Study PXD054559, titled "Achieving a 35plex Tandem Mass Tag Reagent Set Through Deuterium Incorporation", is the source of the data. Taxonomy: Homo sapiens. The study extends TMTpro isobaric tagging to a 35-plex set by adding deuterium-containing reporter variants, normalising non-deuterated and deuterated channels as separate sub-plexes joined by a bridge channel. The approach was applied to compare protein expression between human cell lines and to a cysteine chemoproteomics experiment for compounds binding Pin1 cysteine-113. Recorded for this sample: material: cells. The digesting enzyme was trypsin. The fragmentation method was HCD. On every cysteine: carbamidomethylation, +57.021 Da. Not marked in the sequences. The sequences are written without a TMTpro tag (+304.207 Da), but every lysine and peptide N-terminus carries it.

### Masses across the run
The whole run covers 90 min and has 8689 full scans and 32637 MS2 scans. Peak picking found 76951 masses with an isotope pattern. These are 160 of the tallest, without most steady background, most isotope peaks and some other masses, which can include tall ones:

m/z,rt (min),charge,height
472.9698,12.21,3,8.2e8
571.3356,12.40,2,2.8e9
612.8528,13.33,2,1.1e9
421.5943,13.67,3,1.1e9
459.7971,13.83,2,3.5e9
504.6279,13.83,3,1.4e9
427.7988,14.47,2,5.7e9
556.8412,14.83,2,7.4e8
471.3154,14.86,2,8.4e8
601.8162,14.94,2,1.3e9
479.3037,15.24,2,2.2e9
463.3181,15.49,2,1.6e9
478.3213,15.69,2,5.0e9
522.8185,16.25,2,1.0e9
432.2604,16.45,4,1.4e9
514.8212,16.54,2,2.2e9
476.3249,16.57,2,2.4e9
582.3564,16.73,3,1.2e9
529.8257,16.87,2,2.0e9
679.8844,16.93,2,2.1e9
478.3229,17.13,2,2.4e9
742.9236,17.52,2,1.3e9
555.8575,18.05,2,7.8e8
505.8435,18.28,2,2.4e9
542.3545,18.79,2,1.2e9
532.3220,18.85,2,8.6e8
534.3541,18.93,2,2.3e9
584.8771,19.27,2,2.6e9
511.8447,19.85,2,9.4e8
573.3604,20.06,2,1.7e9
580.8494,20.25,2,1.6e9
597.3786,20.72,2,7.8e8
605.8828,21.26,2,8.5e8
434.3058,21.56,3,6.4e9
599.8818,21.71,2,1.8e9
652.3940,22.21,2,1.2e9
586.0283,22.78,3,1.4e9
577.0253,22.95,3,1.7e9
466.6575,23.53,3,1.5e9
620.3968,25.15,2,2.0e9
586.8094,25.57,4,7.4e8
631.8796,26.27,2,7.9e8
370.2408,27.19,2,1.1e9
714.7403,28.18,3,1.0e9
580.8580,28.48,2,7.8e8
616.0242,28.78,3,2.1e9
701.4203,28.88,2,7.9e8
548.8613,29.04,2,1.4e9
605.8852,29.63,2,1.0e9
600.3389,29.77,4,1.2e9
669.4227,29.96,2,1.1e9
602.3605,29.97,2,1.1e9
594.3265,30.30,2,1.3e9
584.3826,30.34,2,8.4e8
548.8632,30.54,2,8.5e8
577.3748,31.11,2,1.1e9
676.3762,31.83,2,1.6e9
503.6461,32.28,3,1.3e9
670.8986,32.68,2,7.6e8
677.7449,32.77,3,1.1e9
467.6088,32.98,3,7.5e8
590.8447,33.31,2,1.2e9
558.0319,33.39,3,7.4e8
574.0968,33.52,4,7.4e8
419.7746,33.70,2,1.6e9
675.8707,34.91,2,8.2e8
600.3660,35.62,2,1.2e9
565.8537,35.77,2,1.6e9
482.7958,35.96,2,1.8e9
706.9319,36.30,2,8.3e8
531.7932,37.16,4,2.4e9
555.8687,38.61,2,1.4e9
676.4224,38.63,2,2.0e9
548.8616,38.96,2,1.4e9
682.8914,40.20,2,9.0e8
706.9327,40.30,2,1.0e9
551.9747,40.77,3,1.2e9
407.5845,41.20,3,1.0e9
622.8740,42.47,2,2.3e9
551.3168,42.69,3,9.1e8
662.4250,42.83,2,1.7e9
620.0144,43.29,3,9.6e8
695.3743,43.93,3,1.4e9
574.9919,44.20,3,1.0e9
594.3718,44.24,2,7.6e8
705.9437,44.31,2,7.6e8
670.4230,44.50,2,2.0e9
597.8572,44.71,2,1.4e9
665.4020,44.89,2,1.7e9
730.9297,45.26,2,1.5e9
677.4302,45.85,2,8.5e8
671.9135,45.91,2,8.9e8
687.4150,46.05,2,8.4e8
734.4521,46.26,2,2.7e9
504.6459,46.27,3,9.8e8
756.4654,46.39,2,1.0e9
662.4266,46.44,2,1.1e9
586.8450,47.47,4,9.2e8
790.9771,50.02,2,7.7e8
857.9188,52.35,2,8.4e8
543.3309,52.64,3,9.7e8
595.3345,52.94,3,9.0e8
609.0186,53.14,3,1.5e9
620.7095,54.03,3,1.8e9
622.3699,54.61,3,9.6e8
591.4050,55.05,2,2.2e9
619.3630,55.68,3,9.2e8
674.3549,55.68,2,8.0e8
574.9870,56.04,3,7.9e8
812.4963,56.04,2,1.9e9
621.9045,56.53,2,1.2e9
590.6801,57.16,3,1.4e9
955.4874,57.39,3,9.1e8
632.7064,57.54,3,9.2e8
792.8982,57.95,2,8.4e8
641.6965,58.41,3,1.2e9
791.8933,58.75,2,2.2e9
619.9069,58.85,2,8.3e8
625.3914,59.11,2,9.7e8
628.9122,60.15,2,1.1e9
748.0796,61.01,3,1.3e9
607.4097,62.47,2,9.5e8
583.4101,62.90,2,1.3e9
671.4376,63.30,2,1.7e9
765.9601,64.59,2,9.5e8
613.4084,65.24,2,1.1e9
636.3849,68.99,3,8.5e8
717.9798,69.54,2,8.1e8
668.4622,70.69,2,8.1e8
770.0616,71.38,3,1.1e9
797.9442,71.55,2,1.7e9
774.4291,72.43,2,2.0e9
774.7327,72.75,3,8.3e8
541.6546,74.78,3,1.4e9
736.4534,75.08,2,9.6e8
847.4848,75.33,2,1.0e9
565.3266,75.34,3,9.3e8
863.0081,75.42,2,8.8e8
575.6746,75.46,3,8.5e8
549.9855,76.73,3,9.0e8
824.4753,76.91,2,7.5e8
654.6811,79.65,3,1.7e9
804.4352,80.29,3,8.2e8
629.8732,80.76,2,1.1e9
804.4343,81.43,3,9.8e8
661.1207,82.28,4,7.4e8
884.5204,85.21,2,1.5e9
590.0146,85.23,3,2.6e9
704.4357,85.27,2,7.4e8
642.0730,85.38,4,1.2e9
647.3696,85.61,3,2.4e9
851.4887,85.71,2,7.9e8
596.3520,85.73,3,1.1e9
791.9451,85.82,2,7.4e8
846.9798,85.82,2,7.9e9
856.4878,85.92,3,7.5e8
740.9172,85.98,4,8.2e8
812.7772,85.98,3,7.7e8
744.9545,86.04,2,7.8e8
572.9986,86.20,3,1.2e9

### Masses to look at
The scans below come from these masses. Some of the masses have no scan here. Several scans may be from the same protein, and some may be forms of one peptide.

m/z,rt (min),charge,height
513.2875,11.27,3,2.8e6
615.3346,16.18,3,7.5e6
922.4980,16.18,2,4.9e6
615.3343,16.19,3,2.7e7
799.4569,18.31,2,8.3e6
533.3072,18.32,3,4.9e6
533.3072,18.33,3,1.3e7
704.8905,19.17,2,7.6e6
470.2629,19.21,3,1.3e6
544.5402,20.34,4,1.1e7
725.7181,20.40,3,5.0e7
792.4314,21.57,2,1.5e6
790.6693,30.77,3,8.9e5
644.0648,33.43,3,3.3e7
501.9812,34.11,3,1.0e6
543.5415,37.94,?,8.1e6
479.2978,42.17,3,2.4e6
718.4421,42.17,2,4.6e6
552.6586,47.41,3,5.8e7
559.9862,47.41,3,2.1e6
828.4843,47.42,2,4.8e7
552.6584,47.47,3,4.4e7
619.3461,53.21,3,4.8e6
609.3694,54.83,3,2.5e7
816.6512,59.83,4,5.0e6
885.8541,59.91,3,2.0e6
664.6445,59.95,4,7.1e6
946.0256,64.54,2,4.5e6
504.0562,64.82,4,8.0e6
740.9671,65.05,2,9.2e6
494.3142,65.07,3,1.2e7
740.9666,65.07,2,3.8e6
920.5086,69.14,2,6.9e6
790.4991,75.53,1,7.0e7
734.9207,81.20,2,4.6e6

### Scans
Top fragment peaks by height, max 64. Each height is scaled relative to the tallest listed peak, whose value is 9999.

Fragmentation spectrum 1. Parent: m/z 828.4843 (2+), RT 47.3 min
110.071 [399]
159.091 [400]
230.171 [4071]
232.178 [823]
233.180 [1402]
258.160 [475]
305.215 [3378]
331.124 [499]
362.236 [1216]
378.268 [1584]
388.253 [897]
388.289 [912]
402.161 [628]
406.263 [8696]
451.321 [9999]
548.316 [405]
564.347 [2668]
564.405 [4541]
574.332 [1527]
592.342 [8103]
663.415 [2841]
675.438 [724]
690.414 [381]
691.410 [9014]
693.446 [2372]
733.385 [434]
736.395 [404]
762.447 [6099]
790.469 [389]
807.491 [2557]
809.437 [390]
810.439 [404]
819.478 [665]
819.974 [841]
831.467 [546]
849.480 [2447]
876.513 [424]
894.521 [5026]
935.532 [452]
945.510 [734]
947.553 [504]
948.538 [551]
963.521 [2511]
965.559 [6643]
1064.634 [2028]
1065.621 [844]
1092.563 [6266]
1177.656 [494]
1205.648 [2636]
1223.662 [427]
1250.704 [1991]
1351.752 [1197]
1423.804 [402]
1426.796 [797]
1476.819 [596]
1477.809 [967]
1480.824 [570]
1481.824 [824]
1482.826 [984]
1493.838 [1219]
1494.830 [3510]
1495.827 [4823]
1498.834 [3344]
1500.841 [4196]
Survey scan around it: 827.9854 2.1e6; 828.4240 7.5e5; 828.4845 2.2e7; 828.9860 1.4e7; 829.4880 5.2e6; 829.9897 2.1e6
Interpreted peaks: y1 +K = 451.321 | y2 +I = 564.405 | y3 +E = 693.446 | y4 +N = 807.491 | y5 +S = 894.521 | y6 +A = 965.559 | y7 +V = 1064.634 | y8 +W = 1250.704 | b1 +T = 406.263 | b2 +W = 592.342 | b3 +V = 691.410 | b4 +A = 762.447 | b5 +S = 849.480 | b6 +N = 963.521 | b7 +E = 1092.563 | b8 +I = 1205.648 | y3-H2O = 675.438 | y4-NH3 = 790.469 | y5-H2O = 876.513 | y6-H2O = 947.553 | y6-NH3 = 948.538 | b2-H2O = 574.332 | b5-H2O = 831.467 | b6-H2O = 945.510 | a1 = 378.268 | a2 = 564.347 | a3 = 663.415 | a6 = 935.532 | a8 = 1177.656 | parent-H2O^2 = 819.478 | parent-NH3^2 = 819.974 | int SNE = 331.124 | int ASNE = 402.161 | W immonium = 159.091 | tag ion = 305.215
Sequences that fit:
1. TWVASNEIK (99%)
From: CCR4-NOT transcription complex subunit 3 (CNOT3, O75175)

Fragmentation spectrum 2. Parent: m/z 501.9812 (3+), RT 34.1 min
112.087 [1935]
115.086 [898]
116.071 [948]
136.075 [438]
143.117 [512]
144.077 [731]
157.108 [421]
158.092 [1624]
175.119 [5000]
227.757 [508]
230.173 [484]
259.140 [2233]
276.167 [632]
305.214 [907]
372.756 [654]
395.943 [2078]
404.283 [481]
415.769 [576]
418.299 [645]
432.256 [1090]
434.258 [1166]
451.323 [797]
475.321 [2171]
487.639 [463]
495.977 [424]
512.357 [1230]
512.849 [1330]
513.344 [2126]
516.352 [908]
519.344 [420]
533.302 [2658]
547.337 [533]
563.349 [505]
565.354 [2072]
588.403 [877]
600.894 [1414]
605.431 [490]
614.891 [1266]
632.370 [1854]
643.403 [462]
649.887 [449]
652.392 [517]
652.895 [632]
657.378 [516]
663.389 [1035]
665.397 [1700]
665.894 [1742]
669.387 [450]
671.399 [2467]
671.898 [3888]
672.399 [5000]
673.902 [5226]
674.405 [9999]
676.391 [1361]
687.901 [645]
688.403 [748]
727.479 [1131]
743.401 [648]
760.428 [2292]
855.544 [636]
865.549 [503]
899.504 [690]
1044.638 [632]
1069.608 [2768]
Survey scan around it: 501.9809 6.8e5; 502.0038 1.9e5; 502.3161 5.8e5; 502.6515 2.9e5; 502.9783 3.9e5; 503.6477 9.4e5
Interpreted peaks: y1 +R = 175.119 | y2 +T = 276.167 | y4 +GV = 432.256 | y5 +T = 533.302 | y6 +V = 632.370 | y7 +Q = 760.428 | b1 +L = 418.299 | b2 +G = 475.321 | b3 +L = 588.403 | b4^2 +R = 372.756 | b8^2 = 565.354 | b9^2 +V = 614.891 | y1-H2O = 157.108 | y1-NH3 = 158.092 | y2-NH3 = 259.140 | y7-NH3 = 743.401 | y8-NH3 = 899.504 | y10-NH3 = 1069.608 | b4-NH3 = 727.479 | b5-NH3 = 855.544 | parent-H2O^3 = 495.977 | R-NH3 immonium = 112.087 | tag ion = 305.214
Sequences that fit:
1. LGLRQVTGVTR (99%)
From: Nascent polypeptide-associated complex subunit alpha (NACA, Q13765)

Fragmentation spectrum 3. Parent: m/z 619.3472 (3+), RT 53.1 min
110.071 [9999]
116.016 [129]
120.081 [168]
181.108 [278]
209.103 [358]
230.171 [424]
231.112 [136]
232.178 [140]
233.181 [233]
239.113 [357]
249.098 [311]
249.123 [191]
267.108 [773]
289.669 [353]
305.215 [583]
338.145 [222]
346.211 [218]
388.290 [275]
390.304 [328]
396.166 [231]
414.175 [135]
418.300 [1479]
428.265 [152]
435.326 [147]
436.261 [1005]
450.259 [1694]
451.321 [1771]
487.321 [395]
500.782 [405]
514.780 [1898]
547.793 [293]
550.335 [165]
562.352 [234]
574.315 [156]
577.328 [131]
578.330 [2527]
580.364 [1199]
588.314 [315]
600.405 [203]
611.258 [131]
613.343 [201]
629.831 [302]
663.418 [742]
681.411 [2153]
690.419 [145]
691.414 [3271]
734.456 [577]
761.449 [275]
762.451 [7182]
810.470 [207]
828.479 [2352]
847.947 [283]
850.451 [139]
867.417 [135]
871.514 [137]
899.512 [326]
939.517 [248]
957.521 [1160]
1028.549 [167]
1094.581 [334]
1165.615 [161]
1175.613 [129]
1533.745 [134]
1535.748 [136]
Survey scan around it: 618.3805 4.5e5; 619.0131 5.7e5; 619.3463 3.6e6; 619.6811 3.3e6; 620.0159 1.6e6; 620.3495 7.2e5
Interpreted peaks: y1 +K = 451.321 | y2 +E = 580.364 | y3 +T = 681.411 | y4 +F = 828.479 | y5 +E = 957.521 | y6 +H = 1094.581 | y6^2 = 547.793 | y7 +A = 1165.615 | b1 +I = 418.300 | b2 +C = 578.330 | b3 +L = 691.414 | b4 +A = 762.451 | b5 +H = 899.512 | b5^2 = 450.259 | b6 +E = 1028.549 | b6^2 = 514.780 | b7 +F = 1175.613 | b7^2 = 588.314 | y2-H2O = 562.352 | y4-H2O = 810.470 | y5-H2O = 939.517 | b8-H2O^2 = 629.831 | a1 = 390.304 | a2 = 550.335 | a3 = 663.418 | a4 = 734.456 | a5 = 871.514 | parent-H2O^3 = 613.343 | int AH-CO = 181.108 | int AH = 209.103 | int FT-H2O = 231.112 | int HE-CO = 239.113 | int HE-H2O = 249.098 | int FT = 249.123 | int HE = 267.108 | int AHE = 338.145 | int HEF-H2O = 396.166 | int HEF = 414.175 | H immonium = 110.071 | F immonium = 120.081 | tag ion = 305.215
Sequences that fit:
1. ICLAHEFTEK (99%)
From: Non-lysosomal glucosylceramidase (GBA2, Q9HCG7)

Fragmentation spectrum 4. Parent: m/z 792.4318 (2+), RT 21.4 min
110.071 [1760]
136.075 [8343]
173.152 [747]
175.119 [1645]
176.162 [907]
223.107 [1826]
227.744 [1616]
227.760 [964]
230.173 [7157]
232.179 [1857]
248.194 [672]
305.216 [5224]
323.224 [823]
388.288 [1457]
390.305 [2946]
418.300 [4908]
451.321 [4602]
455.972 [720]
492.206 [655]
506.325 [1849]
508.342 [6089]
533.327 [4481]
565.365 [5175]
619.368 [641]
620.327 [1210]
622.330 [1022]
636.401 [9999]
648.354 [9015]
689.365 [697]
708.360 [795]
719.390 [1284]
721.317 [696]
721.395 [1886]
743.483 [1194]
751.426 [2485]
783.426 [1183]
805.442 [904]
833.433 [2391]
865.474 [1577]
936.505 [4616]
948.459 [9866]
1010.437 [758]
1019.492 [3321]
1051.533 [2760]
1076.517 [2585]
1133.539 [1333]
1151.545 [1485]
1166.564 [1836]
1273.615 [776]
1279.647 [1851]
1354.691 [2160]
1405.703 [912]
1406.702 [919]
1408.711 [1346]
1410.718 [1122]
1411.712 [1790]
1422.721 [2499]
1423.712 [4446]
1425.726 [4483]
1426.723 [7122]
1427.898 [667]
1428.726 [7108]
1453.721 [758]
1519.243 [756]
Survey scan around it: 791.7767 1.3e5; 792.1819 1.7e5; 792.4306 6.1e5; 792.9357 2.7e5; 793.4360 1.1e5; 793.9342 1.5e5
Interpreted peaks: y1 +K = 451.321 | y2 +G = 508.342 | y3 +G = 565.365 | y4 +A = 636.401 | y5 +D = 751.426 | y6 +N = 865.474 | y7 +A = 936.505 | y8 +D = 1051.533 | y9 +D = 1166.564 | b1 +L = 418.300 | b2 +D = 533.327 | b3 +D = 648.354 | b4 +A = 719.390 | b5 +N = 833.433 | b6 +D = 948.459 | b7 +A = 1019.492 | b8 +G = 1076.517 | b9 +G = 1133.539 | y4-NH3 = 619.368 | a1 = 390.305 | a5 = 805.442 | parent-H2O^2 = 783.426 | tag ion = 305.216
Sequences that fit:
1. LDDANDAGGK (99%)
From: DNA topoisomerase 2-beta (TOP2B, Q02880)

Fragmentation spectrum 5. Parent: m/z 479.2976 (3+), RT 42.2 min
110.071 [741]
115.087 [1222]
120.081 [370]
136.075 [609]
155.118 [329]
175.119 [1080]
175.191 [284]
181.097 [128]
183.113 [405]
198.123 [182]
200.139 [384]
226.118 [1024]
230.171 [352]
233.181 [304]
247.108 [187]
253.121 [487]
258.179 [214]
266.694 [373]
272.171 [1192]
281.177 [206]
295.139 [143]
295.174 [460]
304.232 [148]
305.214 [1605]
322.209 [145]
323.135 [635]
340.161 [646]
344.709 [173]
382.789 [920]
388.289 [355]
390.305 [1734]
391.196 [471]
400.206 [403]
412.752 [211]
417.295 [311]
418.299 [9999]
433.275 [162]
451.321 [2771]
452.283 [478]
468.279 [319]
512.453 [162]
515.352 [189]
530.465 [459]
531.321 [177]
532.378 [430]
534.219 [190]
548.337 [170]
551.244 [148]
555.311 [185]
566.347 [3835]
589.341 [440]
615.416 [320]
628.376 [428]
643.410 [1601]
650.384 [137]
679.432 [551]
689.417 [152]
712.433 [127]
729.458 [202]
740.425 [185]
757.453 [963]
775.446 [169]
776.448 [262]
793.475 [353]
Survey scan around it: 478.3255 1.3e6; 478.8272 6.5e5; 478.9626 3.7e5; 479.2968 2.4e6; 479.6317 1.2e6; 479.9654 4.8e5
Interpreted peaks: y1 +K = 451.321 | y2 +D = 566.347 | y3 +L = 679.432 | y4 +N = 793.475 | b1 +L = 418.299 | b2 +P = 515.352 | b3 +Q = 643.410 | b4 +N = 757.453 | y2-H2O = 548.337 | y4-NH3 = 776.448 | b4-NH3 = 740.425 | a1 = 390.305 | a3 = 615.416 | a4 = 729.458 | int PQ-CO = 198.123 | int PQ = 226.118 | int PQN = 340.161 | tag ion = 305.214
Sequences that fit:
1. LPQNLDK (99%)
From: Tyrosine-protein phosphatase non-receptor type 3 (PTPN3, P26045)

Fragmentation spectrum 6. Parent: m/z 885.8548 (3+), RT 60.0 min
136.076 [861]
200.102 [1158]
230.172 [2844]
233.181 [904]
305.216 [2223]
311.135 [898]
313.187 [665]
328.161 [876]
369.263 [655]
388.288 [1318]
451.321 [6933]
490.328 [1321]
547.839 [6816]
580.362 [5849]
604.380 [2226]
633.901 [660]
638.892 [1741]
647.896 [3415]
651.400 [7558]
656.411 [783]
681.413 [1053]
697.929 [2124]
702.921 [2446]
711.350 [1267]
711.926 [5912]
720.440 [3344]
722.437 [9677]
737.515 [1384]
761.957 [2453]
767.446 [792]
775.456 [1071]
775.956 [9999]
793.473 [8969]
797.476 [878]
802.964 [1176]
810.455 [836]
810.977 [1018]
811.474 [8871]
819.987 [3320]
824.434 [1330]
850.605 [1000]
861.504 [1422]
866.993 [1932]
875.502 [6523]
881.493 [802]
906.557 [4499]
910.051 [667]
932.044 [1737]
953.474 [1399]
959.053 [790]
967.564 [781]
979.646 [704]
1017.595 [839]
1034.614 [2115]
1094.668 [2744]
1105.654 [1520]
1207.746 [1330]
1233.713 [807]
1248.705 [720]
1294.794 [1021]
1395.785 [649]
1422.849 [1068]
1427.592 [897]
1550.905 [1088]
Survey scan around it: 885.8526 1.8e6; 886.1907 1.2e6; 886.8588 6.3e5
Interpreted peaks: y1 +K = 451.321 | y2 +E = 580.362 | y3 +A = 651.400 | y4 +A = 722.437 | y5 +A = 793.473 | y6 +L = 906.557 | y7 +Q = 1034.614 | y8 +A = 1105.654 | y9 +Q = 1233.713 | b1 +K = 737.515 | b1^2 = 369.263 | b2 +I = 850.605 | b3 +E = 979.646 | b3^2 = 490.328 | b4 +D = 1094.668 | b4^2 = 547.839 | b5 +L = 1207.746 | b5^2 = 604.380 | b6 +S = 1294.794 | b6^2 = 647.896 | b7 +Q = 1422.849 | b7^2 = 711.926 | b8 +Q = 1550.905 | b8^2 = 775.956 | b9^2 +A = 811.474 | b10^2 +Q = 875.502 | b11^2 +L = 932.044 | b12^2 +A = 967.564 | y5-H2O = 775.456 | y7-NH3 = 1017.595 | b6-H2O^2 = 638.892 | b7-H2O^2 = 702.921 | b8-NH3^2 = 767.446 | b9-NH3^2 = 802.964 | b10-NH3^2 = 866.993 | b12-NH3^2 = 959.053 | int QA = 200.102 | int AQL = 313.187 | int QQA = 328.161 | tag ion = 305.216
Sequences that fit:
1. KIEDLSQQAQLAAAEK (99%)
From: Nascent polypeptide-associated complex subunit alpha (NACA, Q13765)

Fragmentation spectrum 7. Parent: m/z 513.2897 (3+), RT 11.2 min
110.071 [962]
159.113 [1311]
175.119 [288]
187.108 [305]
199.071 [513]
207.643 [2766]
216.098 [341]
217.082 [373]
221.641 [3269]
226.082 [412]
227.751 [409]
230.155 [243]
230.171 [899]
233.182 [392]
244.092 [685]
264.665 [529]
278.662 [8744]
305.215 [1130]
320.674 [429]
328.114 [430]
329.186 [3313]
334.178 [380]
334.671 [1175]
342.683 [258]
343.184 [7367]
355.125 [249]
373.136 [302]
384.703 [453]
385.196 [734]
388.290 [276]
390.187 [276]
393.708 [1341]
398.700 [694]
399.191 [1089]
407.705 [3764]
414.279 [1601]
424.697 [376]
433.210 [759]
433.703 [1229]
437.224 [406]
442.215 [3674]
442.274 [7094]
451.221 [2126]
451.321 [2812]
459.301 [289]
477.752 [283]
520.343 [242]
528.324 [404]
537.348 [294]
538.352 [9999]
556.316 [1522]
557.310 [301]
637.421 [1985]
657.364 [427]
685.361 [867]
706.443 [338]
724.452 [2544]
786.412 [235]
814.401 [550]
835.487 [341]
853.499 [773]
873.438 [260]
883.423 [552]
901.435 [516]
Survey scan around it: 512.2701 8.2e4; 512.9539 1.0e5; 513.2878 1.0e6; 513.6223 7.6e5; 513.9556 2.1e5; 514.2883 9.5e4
Interpreted peaks: y1 +K = 451.321 | y2 +S = 538.352 | y3 +V = 637.421 | y4 +S = 724.452 | y5 +E = 853.499 | b1 +H = 442.274 | b1^2 = 221.641 | b2 +N = 556.316 | b2^2 = 278.662 | b3 +E = 685.361 | b3^2 = 343.184 | b4 +E = 814.401 | b4^2 = 407.705 | b5 +S = 901.435 | b5^2 = 451.221 | y2-H2O = 520.343 | y4-H2O = 706.443 | y5-H2O = 835.487 | b3-H2O^2 = 334.178 | b3-NH3^2 = 334.671 | b4-H2O^2 = 398.700 | b4-NH3^2 = 399.191 | b5-H2O = 883.423 | b5-H2O^2 = 442.215 | a1 = 414.279 | a2 = 528.324 | a3 = 657.364 | a4 = 786.412 | a5 = 873.438 | int SV-CO = 159.113 | int SV = 187.108 | int ES-H2O = 199.071 | int NE-CO = 216.098 | int ES = 217.082 | int NE-H2O = 226.082 | int NE = 244.092 | int NEE-H2O = 355.125 | int NEE = 373.136 | H immonium = 110.071 | tag ion = 305.215
Sequences that fit:
1. HNEESVSK (99%)
From: Early endosome antigen 1 (EEA1, Q15075)

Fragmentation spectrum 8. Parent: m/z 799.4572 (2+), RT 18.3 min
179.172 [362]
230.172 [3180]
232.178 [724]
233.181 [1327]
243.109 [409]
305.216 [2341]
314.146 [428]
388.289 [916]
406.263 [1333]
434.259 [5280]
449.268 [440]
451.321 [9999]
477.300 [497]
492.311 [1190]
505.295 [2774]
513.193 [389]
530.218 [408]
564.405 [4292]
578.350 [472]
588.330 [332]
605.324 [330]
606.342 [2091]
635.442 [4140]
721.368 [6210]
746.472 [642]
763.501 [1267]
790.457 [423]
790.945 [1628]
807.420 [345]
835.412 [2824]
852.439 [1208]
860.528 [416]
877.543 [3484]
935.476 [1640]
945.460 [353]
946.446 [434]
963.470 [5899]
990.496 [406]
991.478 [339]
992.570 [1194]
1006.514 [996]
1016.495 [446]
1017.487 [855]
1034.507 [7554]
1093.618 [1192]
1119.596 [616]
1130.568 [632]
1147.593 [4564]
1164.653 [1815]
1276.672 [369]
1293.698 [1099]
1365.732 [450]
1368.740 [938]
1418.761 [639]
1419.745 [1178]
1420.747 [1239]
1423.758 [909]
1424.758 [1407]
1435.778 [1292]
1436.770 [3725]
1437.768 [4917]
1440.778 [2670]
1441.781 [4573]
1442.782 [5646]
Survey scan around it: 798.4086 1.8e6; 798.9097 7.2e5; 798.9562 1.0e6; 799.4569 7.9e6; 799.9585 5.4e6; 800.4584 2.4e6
Interpreted peaks: y1 +K = 451.321 | y2 +I = 564.405 | y3 +A = 635.442 | y4 +Q = 763.501 | y5 +N = 877.543 | y6 +D = 992.570 | y7 +T = 1093.618 | y8 +A = 1164.653 | b1 +E = 434.259 | b2 +A = 505.295 | b3 +T = 606.342 | b4 +D = 721.368 | b5 +N = 835.412 | b6 +Q = 963.470 | b7 +A = 1034.507 | b8 +I = 1147.593 | y4-NH3 = 746.472 | b3-H2O = 588.330 | b6-H2O = 945.460 | b6-NH3 = 946.446 | b7-H2O = 1016.495 | b7-NH3 = 1017.487 | b8-NH3 = 1130.568 | a1 = 406.263 | a2 = 477.300 | a3 = 578.350 | a5 = 807.420 | a6 = 935.476 | a7 = 1006.514 | a8 = 1119.596 | parent-H2O^2 = 790.457 | parent-NH3^2 = 790.945 | int NQ = 243.109 | int NQA = 314.146 | tag ion = 305.216
Sequences that fit:
1. EATDNQAIK (99%)
From: Myotrophin (MTPN, P58546)

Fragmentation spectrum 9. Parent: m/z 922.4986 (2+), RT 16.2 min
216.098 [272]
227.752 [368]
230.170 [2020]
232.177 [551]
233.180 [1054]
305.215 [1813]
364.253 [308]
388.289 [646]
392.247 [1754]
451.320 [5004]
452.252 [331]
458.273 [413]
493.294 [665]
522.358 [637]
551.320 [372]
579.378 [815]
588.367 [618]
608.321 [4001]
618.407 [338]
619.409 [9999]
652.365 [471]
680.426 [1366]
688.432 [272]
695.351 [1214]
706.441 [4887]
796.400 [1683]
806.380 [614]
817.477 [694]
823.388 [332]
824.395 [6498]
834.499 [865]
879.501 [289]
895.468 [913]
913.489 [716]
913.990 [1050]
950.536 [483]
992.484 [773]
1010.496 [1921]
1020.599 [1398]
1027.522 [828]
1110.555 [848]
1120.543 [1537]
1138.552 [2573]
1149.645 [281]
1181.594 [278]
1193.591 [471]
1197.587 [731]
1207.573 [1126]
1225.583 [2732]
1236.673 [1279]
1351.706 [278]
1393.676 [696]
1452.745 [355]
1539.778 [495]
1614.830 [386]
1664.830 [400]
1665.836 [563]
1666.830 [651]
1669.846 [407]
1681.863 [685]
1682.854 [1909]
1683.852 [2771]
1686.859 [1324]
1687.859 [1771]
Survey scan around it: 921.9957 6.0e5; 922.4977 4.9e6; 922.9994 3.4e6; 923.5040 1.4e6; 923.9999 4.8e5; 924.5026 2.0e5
Interpreted peaks: y1 +K = 451.320 | y2 +A = 522.358 | y3 +P = 619.409 | y4 +S = 706.441 | y5 +Q = 834.499 | y7 +VS = 1020.599 | y8 +E = 1149.645 | y9 +S = 1236.673 | y10 +D = 1351.706 | y11 +T = 1452.745 | b1 +S = 392.247 | b2 +T = 493.294 | b3 +D = 608.321 | b4 +S = 695.351 | b5 +E = 824.395 | b7 +VS = 1010.496 | b8 +Q = 1138.552 | b9 +S = 1225.583 | b11 +PA = 1393.676 | y4-H2O = 688.432 | y5-NH3 = 817.477 | b5-H2O = 806.380 | b7-H2O = 992.484 | b8-H2O = 1120.543 | b9-H2O = 1207.573 | a1 = 364.253 | a5 = 796.400 | a8 = 1110.555 | a9 = 1197.587 | parent-H2O^2 = 913.489 | parent-NH3^2 = 913.990 | int SQ = 216.098 | tag ion = 305.215
Sequences that fit:
1. STDSEVSQSPAK (99%)
From: CCR4-NOT transcription complex subunit 3 (CNOT3, O75175)

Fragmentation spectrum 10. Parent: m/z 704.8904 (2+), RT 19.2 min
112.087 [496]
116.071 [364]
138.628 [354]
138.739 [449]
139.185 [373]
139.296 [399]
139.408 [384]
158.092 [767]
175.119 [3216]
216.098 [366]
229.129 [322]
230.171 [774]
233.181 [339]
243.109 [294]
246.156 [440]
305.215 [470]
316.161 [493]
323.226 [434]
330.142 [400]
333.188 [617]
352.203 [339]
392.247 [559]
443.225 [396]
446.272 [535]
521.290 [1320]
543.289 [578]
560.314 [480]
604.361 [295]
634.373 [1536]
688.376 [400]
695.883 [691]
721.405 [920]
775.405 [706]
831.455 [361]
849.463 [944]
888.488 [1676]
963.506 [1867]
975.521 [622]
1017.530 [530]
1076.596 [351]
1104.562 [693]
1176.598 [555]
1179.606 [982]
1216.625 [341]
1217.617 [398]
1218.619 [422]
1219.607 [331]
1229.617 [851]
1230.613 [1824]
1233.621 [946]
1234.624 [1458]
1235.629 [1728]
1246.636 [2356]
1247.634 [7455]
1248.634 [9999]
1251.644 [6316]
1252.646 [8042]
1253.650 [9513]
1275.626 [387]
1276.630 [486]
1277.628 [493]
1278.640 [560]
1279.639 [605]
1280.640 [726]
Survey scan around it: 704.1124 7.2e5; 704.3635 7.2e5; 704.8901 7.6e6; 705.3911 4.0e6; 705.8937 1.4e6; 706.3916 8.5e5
Interpreted peaks: y1 +R = 175.119 | y2 +A = 246.156 | y3 +S = 333.188 | y4 +I = 446.272 | y5 +N = 560.314 | y6 +Q = 688.376 | y7 +S = 775.405 | y8 +L = 888.488 | y9 +E = 1017.530 | b1 +S = 392.247 | b2 +E = 521.290 | b3 +L = 634.373 | b4 +S = 721.405 | b5 +Q = 849.463 | b6 +N = 963.506 | b7 +I = 1076.596 | y1-NH3 = 158.092 | y2-NH3 = 229.129 | y3-NH3 = 316.161 | y5-NH3 = 543.289 | b5-H2O = 831.455 | parent-H2O^2 = 695.883 | int SQN = 330.142 | int LSQN = 443.225 | R-NH3 immonium = 112.087 | tag ion = 305.215
Sequences that fit:
1. SELSQNISAR (99%)
From: WD repeat-containing protein 11 (WDR11, Q9BZH6)

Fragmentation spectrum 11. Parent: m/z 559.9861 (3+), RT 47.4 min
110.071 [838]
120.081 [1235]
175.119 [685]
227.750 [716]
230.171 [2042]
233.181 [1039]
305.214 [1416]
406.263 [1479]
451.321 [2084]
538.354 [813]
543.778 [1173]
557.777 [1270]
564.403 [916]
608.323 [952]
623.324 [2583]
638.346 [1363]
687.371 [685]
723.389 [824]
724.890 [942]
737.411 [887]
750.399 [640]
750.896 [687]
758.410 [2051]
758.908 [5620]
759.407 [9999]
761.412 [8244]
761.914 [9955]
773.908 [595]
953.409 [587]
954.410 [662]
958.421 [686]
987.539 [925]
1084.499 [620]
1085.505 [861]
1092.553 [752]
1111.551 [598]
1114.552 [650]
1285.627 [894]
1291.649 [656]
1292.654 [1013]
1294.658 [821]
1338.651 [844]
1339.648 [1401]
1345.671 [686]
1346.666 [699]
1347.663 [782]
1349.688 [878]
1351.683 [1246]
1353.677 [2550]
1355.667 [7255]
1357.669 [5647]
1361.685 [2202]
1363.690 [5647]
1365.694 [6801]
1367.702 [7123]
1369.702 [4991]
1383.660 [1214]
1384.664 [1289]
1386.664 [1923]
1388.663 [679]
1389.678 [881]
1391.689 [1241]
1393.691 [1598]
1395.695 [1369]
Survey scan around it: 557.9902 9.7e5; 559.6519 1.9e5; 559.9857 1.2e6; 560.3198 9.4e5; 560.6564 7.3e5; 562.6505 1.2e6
Interpreted peaks: y1 +K = 451.321 | y2 +I = 564.403 | y6 = 987.539 | b1 +T = 406.263 | b7 = 1114.552 | tag ion = 305.214
Sequences that fit:
1. TWVASNEIK with a sodium ion in place of a proton (+21.982 Da) (unlocalised) (40%)
From: CCR4-NOT transcription complex subunit 3 (CNOT3, O75175), if the peptide is right

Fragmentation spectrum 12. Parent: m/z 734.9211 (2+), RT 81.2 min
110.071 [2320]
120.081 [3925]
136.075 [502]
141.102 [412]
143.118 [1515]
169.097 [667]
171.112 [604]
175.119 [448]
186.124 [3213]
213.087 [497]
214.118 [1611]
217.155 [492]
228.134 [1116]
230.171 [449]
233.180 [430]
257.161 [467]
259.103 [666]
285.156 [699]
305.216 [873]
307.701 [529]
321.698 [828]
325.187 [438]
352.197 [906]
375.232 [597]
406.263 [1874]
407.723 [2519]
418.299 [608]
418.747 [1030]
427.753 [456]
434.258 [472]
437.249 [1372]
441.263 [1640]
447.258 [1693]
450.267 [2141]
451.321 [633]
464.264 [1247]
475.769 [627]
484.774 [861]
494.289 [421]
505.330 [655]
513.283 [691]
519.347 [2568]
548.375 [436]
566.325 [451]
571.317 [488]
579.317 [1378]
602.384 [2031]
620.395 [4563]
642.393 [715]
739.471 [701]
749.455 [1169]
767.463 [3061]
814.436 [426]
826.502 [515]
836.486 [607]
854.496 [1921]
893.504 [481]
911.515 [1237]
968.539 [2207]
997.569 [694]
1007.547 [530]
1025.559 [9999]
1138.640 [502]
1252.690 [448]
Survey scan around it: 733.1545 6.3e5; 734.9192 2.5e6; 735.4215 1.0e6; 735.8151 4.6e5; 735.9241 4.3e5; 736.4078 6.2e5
Interpreted peaks: y2 +VV = 217.155 | b1 +T = 406.263 | b2 +L = 519.347 | b3 +T = 620.395 | b4 +F = 767.463 | b5 +S = 854.496 | b6 +G = 911.515 | b7 +G = 968.539 | b8 +G = 1025.559 | b9 +I = 1138.640 | b10 +N = 1252.690 | b3-H2O = 602.384 | b4-H2O = 749.455 | b5-H2O = 836.486 | b6-H2O = 893.504 | b8-H2O = 1007.547 | a4 = 739.471 | a5 = 826.502 | a8 = 997.569 | int GI-CO = 143.118 | int GI = 171.112 | int NV-CO = 186.124 | int NV = 214.118 | int IN = 228.134 | int SGGG = 259.103 | int GIN = 285.156 | F immonium = 120.081 | tag ion = 305.216
Sequences that fit:
1. TLTFSGGGINVV (99%)
From: Transmembrane protein 64 (TMEM64, Q6YI46)

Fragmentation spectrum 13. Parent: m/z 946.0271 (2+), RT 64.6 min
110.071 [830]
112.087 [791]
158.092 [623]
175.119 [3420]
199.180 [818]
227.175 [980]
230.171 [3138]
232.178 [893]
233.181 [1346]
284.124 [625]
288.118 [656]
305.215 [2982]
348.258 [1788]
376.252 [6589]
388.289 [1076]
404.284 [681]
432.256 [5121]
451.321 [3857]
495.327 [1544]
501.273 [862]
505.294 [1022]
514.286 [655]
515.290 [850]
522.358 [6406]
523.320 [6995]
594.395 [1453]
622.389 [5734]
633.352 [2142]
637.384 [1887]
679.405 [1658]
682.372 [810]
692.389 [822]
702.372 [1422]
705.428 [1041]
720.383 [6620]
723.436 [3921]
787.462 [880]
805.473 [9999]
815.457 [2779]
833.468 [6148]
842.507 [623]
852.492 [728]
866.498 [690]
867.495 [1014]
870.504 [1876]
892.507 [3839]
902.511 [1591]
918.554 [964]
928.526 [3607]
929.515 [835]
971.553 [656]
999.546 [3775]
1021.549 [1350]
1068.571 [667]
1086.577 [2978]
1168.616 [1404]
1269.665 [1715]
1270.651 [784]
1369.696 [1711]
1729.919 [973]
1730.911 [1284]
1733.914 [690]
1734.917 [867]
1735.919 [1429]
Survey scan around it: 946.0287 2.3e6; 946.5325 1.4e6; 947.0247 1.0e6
Interpreted peaks: y1 +K = 451.321 | y2 +A = 522.358 | y3 +D = 637.384 | y5 +PA = 805.473 | y6 +S = 892.507 | y7 +E = 1021.549 | y8 +F = 1168.616 | y9 +T = 1269.665 | b1 +A = 376.252 | b2 +F = 523.320 | b3 +V = 622.389 | b4 +T = 723.436 | b5 +F = 870.504 | b6 +E = 999.546 | b7 +S = 1086.577 | b10 +PAD = 1369.696 | y5-H2O = 787.462 | b4-H2O = 705.428 | b5-H2O = 852.492 | b7-H2O = 1068.571 | a1 = 348.258 | a2 = 495.327 | a3 = 594.395 | a5 = 842.507 | a6 = 971.553 | int PAD = 284.124 | tag ion = 305.215
Sequences that fit:
1. AFVTFESPADAK (99%)
From: RNA-binding motif protein, X chromosome (RBMX, P38159) (or a close relative)

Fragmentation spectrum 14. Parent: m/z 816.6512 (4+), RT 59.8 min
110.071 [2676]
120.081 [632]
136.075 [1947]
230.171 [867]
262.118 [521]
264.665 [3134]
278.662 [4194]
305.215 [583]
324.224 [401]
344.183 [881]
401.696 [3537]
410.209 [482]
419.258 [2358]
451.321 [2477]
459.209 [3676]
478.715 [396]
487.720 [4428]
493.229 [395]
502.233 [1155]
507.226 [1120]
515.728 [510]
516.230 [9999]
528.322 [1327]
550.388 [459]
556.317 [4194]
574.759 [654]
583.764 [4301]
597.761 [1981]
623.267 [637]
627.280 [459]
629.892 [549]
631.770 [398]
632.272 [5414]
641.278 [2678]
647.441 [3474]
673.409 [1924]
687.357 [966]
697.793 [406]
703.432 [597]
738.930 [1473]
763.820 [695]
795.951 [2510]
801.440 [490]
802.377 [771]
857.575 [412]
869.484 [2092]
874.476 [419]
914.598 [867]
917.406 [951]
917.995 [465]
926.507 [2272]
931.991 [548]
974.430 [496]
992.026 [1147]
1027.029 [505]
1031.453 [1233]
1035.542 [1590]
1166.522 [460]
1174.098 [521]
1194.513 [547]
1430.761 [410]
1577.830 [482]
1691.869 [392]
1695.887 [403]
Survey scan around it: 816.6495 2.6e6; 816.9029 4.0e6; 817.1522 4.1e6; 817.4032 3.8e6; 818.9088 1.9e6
Interpreted peaks: y1 +K = 451.321 | y2 +V = 550.388 | y3 +P = 647.441 | y3^2 = 324.224 | y5 +PL = 857.575 | y6 +G = 914.598 | y9^2 +SSR[+14.0157] = 629.892 | y10^2 +S = 673.409 | y11^2 +M = 738.930 | y12^2 +N = 795.951 | y13^2 +F = 869.484 | y14^2 +N = 926.507 | y15^2 +M = 992.026 | y16^2 +S = 1035.542 | y19^2 +GGY = 1174.098 | b2 +GG = 419.258 | b3 +H = 556.317 | b3^2 = 278.662 | b4 +M = 687.357 | b4^2 = 344.183 | b5 +D = 802.377 | b5^2 = 401.696 | b6 +D = 917.406 | b6^2 = 459.209 | b7 +G = 974.430 | b7^2 = 487.720 | b8 +G = 1031.453 | b8^2 = 516.230 | b9 +Y = 1194.513 | b9^2 = 597.761 | b10^2 +S = 641.278 | b12^2 +MN = 763.820 | y14-NH3^2 = 917.995 | y16-NH3^2 = 1027.029 | b7-H2O^2 = 478.715 | b8-H2O^2 = 507.226 | b10-H2O^2 = 632.272 | b11-H2O^2 = 697.793 | a3 = 528.322 | a9 = 1166.522 | int NF = 262.118 | H immonium = 110.071 | F immonium = 120.081 | Y immonium = 136.075 | tag ion = 305.215
Sequences that fit:
1. GGHMDDGGYSMNFNMSSSR[+14.0157]GPLPVK (85%)
From: RNA-binding motif protein, X chromosome (RBMX, P38159) (or a close relative)

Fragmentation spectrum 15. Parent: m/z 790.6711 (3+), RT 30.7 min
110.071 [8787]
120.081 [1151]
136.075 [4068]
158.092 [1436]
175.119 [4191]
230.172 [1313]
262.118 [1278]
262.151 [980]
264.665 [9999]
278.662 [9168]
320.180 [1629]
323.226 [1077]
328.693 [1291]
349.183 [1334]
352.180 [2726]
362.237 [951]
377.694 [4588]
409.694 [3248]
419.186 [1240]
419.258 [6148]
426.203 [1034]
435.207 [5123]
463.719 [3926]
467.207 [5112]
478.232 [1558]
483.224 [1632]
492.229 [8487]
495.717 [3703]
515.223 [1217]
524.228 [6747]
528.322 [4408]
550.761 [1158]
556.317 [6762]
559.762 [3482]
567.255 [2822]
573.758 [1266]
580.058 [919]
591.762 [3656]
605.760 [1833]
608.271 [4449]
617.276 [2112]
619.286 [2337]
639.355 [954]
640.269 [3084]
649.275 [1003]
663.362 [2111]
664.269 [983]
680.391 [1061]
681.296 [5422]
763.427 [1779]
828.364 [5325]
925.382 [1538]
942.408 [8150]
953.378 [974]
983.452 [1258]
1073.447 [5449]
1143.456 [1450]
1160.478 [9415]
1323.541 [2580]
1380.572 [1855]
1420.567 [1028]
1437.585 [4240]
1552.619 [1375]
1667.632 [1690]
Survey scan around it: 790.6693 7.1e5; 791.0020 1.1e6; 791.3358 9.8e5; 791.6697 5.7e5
Against scan 14, this peptide measures about 893.58 Da lighter. Recurring here: that scan's b2, b3 and b3^2.
Interpreted peaks: y1 +R = 175.119 | y2 +S = 262.151 | y3 +S = 349.183 | y5 +MS = 567.255 | y6 +N = 681.296 | y7 +F = 828.364 | y8 +N = 942.408 | y9 +M = 1073.447 | y10 +S = 1160.478 | y11 +Y = 1323.541 | y12 +G = 1380.572 | y13 +G = 1437.585 | y14 +D = 1552.619 | y15 +D = 1667.632 | b1 +G = 362.237 | b2 +G = 419.258 | b3 +H = 556.317 | b3^2 = 278.662 | b4^2 +M[+15.9949] = 352.180 | b5^2 +D = 409.694 | b6^2 +D = 467.207 | b7^2 +G = 495.717 | b8^2 +G = 524.228 | b9^2 +Y = 605.760 | b10^2 +S = 649.275 | y1-NH3 = 158.092 | y4-NH3 = 419.186 | y6-NH3 = 664.269 | y8-NH3 = 925.382 | y10-NH3 = 1143.456 | y13-NH3 = 1420.567 | b4-CH4SO = 639.355 | b8-CH4SO = 983.452 | b8-H2O^2 = 515.223 | b10-H2O^2 = 640.269 | a3 = 528.322 | int NF = 262.118 | H immonium = 110.071 | F immonium = 120.081 | Y immonium = 136.075
Sequences that fit:
1. GGHM[+15.9949]DDGGYSMNFNMSSSR (99%)
From: RNA-binding motif protein, X chromosome (RBMX, P38159) (or a close relative)

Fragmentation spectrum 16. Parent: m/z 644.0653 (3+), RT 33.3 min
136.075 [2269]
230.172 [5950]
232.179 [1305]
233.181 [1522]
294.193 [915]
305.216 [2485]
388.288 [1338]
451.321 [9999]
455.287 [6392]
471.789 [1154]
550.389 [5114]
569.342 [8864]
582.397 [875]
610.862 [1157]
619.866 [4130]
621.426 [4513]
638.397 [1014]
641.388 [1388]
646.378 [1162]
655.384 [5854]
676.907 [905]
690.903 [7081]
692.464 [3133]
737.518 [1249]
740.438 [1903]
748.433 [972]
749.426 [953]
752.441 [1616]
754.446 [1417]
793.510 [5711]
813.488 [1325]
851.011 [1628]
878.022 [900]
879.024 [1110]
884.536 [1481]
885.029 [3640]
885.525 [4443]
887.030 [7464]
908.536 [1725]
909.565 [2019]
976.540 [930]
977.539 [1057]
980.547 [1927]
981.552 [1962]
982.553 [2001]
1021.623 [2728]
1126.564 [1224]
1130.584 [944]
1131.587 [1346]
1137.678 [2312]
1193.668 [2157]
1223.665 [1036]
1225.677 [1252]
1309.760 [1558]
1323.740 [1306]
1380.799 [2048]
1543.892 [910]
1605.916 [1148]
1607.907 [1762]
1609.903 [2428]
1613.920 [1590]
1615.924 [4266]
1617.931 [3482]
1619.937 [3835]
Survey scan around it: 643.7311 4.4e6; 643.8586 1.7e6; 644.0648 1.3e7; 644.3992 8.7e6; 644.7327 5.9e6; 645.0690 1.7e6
Interpreted peaks: y1 +K = 451.321 | y2 +V = 550.389 | y3 +A = 621.426 | y4 +A = 692.464 | y5 +T = 793.510 | y6 +D = 908.536 | y7 +L = 1021.623 | y9 +GD = 1193.668 | b1 +K = 737.518 | b3 +GD = 909.565 | b3^2 = 455.287 | b5 +LD = 1137.678 | b5^2 = 569.342 | b6^2 +T = 619.866 | b7 +A = 1309.760 | b7^2 = 655.384 | b8 +A = 1380.799 | b8^2 = 690.903 | b9^2 +V = 740.438 | b6-H2O^2 = 610.862 | b7-H2O^2 = 646.378 | tag ion = 305.216
Sequences that fit:
1. KGDLDTAAVK (99%)
From: DNA topoisomerase 2-beta (TOP2B, Q02880)

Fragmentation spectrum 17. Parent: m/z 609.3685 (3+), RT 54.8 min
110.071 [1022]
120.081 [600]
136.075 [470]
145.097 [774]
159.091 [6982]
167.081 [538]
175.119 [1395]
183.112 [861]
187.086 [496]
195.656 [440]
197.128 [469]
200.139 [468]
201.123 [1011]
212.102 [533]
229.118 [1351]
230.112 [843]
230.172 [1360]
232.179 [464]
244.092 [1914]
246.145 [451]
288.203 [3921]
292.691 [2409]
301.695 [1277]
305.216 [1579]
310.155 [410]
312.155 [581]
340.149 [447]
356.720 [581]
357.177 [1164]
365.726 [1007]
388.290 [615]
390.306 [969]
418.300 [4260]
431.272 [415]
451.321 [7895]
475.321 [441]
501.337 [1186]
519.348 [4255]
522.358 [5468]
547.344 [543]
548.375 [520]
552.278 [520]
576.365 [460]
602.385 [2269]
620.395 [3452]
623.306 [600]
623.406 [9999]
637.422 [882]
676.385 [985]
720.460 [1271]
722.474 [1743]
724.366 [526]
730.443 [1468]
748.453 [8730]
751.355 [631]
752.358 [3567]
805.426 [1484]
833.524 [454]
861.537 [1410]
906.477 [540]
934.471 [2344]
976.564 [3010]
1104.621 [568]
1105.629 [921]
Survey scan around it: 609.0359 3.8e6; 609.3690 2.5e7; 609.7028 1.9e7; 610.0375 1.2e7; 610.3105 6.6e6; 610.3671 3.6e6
Interpreted peaks: y1 +K = 451.321 | y2 +A = 522.358 | y3 +T = 623.406 | y4 +V = 722.474 | b1 +I = 418.300 | b2 +T = 519.348 | b3 +T = 620.395 | b4 +Q = 748.453 | b5 +L = 861.537 | b6 +D = 976.564 | b7 +Q = 1104.621 | b2-H2O = 501.337 | b3-H2O = 602.385 | b4-H2O = 730.443 | a1 = 390.306 | a4 = 720.460 | int VT-H2O = 183.112 | int VT = 201.123 | int TQ-H2O = 212.102 | int LD = 229.118 | int TQ = 230.112 | int DQ = 244.092 | int QLD = 357.177 | tag ion = 305.216
Sequences that fit:
1. ITTQLDQVTAK (99%)
From: Early endosome antigen 1 (EEA1, Q15075)

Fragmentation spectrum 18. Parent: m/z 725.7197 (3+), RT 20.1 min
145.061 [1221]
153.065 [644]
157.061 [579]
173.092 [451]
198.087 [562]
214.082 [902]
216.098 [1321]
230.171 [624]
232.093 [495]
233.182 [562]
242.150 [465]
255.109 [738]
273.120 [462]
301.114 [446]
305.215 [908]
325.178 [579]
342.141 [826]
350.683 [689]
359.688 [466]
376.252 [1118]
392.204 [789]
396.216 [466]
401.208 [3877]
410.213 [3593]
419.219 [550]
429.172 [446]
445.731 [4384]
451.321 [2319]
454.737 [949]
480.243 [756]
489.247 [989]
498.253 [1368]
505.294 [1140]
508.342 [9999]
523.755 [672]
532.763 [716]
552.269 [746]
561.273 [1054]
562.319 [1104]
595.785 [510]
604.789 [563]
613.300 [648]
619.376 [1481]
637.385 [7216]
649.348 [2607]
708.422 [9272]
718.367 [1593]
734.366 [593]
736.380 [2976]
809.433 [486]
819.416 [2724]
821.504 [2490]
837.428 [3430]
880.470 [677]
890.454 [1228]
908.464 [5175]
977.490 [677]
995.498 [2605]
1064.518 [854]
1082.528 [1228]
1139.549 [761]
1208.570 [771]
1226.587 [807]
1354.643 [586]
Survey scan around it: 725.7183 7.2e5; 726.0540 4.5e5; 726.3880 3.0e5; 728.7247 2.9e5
Interpreted peaks: y1 +K = 451.321 | y2 +G = 508.342 | y3 +E = 637.385 | y4 +A = 708.422 | y5 +L = 821.504 | b1 +A = 376.252 | b2 +E = 505.294 | b3 +G = 562.319 | b4 +S = 649.348 | b5 +S = 736.380 | b6 +T = 837.428 | b7 +A = 908.464 | b8 +S = 995.498 | b9 +S = 1082.528 | b10 +G = 1139.549 | b11 +S = 1226.587 | b12 +Q = 1354.643 | y3-H2O = 619.376 | b5-H2O = 718.367 | b6-H2O = 819.416 | b7-H2O = 890.454 | b8-H2O = 977.490 | b9-H2O = 1064.518 | b11-H2O = 1208.570 | a6 = 809.433 | a7 = 880.470 | int GS = 145.061 | int TA = 173.092 | int SQ-H2O = 198.087 | int GSS-H2O = 214.082 | int SQ = 216.098 | int GSS = 232.093 | int QL = 242.150 | int GSQ-H2O = 255.109 | int GSQ = 273.120 | tag ion = 305.215
Sequences that fit:
1. AEGSSTASSGSQLAEGK (99%)
From: Constitutive coactivator of PPAR-gamma-like protein 1 (FAM120A, Q9NZB2)

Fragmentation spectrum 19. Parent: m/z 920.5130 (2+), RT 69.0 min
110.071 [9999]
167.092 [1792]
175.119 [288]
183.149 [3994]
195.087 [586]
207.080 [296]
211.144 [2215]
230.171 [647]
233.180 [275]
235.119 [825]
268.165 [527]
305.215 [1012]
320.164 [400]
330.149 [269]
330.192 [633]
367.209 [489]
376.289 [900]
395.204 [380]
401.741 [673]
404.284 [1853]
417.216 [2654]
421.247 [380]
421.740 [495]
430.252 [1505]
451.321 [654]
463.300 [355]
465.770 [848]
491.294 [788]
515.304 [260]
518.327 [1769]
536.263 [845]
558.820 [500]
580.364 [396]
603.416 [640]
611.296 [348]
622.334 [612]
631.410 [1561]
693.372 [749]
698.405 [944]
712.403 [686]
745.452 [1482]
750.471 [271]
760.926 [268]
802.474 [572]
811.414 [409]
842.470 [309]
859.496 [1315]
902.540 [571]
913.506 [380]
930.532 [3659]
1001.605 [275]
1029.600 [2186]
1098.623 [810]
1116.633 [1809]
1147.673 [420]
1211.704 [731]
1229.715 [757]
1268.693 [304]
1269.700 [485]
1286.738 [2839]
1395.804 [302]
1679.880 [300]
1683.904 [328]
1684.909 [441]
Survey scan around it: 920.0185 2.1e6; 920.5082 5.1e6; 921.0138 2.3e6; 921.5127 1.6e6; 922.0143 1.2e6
Interpreted peaks: y2 +GM = 207.080 | y3 +I = 320.164 | y4 +P = 417.216 | y6 +GH = 611.296 | y8 +SL = 811.414 | b1 +V = 404.284 | b2 +N = 518.327 | b3 +I = 631.410 | b4 +N = 745.452 | b5 +G = 802.474 | b6 +G = 859.496 | b7 +A = 930.532 | b8 +V = 1029.600 | b9 +S = 1116.633 | b10 +L = 1229.715 | b11 +G = 1286.738 | b12^2 +H = 712.403 | b13^2 +P = 760.926 | b6-NH3 = 842.470 | b7-NH3 = 913.506 | b9-H2O = 1098.623 | b10-H2O = 1211.704 | a1 = 376.289 | a3 = 603.416 | a7 = 902.540 | a8 = 1001.605 | int GH-CO = 167.092 | int PI-CO = 183.149 | int GH = 195.087 | int PI = 211.144 | int HP = 235.119 | int PIG = 268.165 | int SLGH = 395.204 | H immonium = 110.071 | tag ion = 305.215
Sequences that fit:
1. VNINGGAVSLGHPIGM (90%)
From: Acetyl-CoA acetyltransferase, mitochondrial (ACAT1, P24752)

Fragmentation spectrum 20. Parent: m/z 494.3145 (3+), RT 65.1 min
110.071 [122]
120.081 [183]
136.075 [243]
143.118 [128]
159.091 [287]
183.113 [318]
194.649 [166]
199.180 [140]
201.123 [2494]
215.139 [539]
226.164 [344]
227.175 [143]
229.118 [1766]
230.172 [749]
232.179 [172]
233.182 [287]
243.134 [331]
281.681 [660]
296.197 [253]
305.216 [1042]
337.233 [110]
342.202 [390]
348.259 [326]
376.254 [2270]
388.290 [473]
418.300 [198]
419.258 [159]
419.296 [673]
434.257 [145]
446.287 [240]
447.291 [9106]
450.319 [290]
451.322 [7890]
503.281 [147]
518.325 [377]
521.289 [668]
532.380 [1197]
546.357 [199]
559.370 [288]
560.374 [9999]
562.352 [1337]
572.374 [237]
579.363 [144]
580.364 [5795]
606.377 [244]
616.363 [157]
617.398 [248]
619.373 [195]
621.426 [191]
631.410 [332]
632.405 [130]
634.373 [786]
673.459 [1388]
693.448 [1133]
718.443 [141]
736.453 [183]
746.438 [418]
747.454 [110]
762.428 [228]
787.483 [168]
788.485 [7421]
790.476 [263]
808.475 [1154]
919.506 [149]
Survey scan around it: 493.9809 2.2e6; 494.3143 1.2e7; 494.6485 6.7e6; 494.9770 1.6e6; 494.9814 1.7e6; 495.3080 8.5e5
Interpreted peaks: y1 +K = 451.322 | y1^2 = 226.164 | y2 +E = 580.364 | y3 +L = 693.448 | y4 +D = 808.475 | b1 +A = 376.254 | b2 +A = 447.291 | b3 +I = 560.374 | b4 +L = 673.459 | b5 +D = 788.485 | y2-H2O = 562.352 | y2-H2O^2 = 281.681 | a1 = 348.259 | a2 = 419.296 | a3 = 532.380 | int IL-CO = 199.180 | int LD-CO = 201.123 | int LE-CO = 215.139 | int IL = 227.175 | int LD = 229.118 | int LE = 243.134 | int ILD = 342.202 | tag ion = 305.216
Sequences that fit:
1. AAILDLEK (99%)
From: Early endosome antigen 1 (EEA1, Q15075)

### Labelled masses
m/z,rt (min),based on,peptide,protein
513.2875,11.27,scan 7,HNEESVSK,EEA1
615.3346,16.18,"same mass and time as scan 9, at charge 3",STDSEVSQSPAK,CNOT3
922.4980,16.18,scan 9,STDSEVSQSPAK,CNOT3
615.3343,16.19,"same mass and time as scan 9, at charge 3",STDSEVSQSPAK,CNOT3
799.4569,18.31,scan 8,EATDNQAIK,MTPN
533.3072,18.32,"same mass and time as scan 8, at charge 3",EATDNQAIK,MTPN
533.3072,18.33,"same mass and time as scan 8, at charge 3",EATDNQAIK,MTPN
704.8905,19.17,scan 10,SELSQNISAR,WDR11
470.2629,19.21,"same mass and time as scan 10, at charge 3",SELSQNISAR,WDR11
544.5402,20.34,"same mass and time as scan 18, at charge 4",AEGSSTASSGSQLAEGK,FAM120A
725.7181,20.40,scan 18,AEGSSTASSGSQLAEGK,FAM120A
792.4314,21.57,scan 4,LDDANDAGGK,TOP2B
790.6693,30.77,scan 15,GGHM[+15.9949]DDGGYSMNFNMSSSR,RBMX (or a close relative)
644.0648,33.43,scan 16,KGDLDTAAVK,TOP2B
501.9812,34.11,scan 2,LGLRQVTGVTR,NACA
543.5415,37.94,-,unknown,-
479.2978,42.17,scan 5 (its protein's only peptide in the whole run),LPQNLDK,PTPN3 (rests on one peptide)
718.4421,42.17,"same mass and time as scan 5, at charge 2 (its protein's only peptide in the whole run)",LPQNLDK,PTPN3 (rests on one peptide)
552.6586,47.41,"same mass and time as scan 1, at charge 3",TWVASNEIK,CNOT3
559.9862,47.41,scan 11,TWVASNEIK + a sodium ion in place of a proton (+21.982 Da) (site open) (only a guess),"CNOT3, if the peptide is right"
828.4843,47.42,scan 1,TWVASNEIK,CNOT3
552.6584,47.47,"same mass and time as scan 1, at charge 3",TWVASNEIK,CNOT3
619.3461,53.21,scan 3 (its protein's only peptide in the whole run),ICLAHEFTEK,GBA2 (rests on one peptide)
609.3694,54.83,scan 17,ITTQLDQVTAK,EEA1
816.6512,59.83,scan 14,GGHMDDGGYSMNFNMSSSR[+14.0157]GPLPVK,RBMX (or a close relative)
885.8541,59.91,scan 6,KIEDLSQQAQLAAAEK,NACA
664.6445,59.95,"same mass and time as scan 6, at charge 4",KIEDLSQQAQLAAAEK,NACA
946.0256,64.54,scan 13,AFVTFESPADAK,RBMX (or a close relative)
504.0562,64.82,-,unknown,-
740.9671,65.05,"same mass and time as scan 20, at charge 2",AAILDLEK,EEA1
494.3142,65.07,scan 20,AAILDLEK,EEA1
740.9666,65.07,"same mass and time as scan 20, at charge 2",AAILDLEK,EEA1
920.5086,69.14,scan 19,VNINGGAVSLGHPIGM,ACAT1
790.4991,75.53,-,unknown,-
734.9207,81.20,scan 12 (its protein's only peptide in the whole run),TLTFSGGGINVV,TMEM64 (rests on one peptide)

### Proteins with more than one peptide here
- Scans 1 and 9: 2 peptides of CCR4-NOT transcription complex subunit 3 (CNOT3, O75175). These scans cover residues 64-72 and 291-302 of its 753 residues. Scan 11 may belong here too.
- Scans 2 and 6: 2 peptides of Nascent polypeptide-associated complex subunit alpha (NACA, Q13765). These scans cover residues 83-93 and 127-142 of its 215 residues.
- Scans 4 and 16: 2 peptides of DNA topoisomerase 2-beta (TOP2B, Q02880). These scans cover residues 462-471 and 1262-1271 of its 1626 residues.
- Scans 7, 17 and 20: 3 peptides of Early endosome antigen 1 (EEA1, Q15075). These scans cover residues 325-332, 686-696 and 885-892 of its 1411 residues.
- Scans 13, 14 and 15: 3 peptides of RNA-binding motif protein, X chromosome (RBMX, P38159). These scans cover residues 52-63 and 126-150 of its 391 residues. Each could also come from a close relative.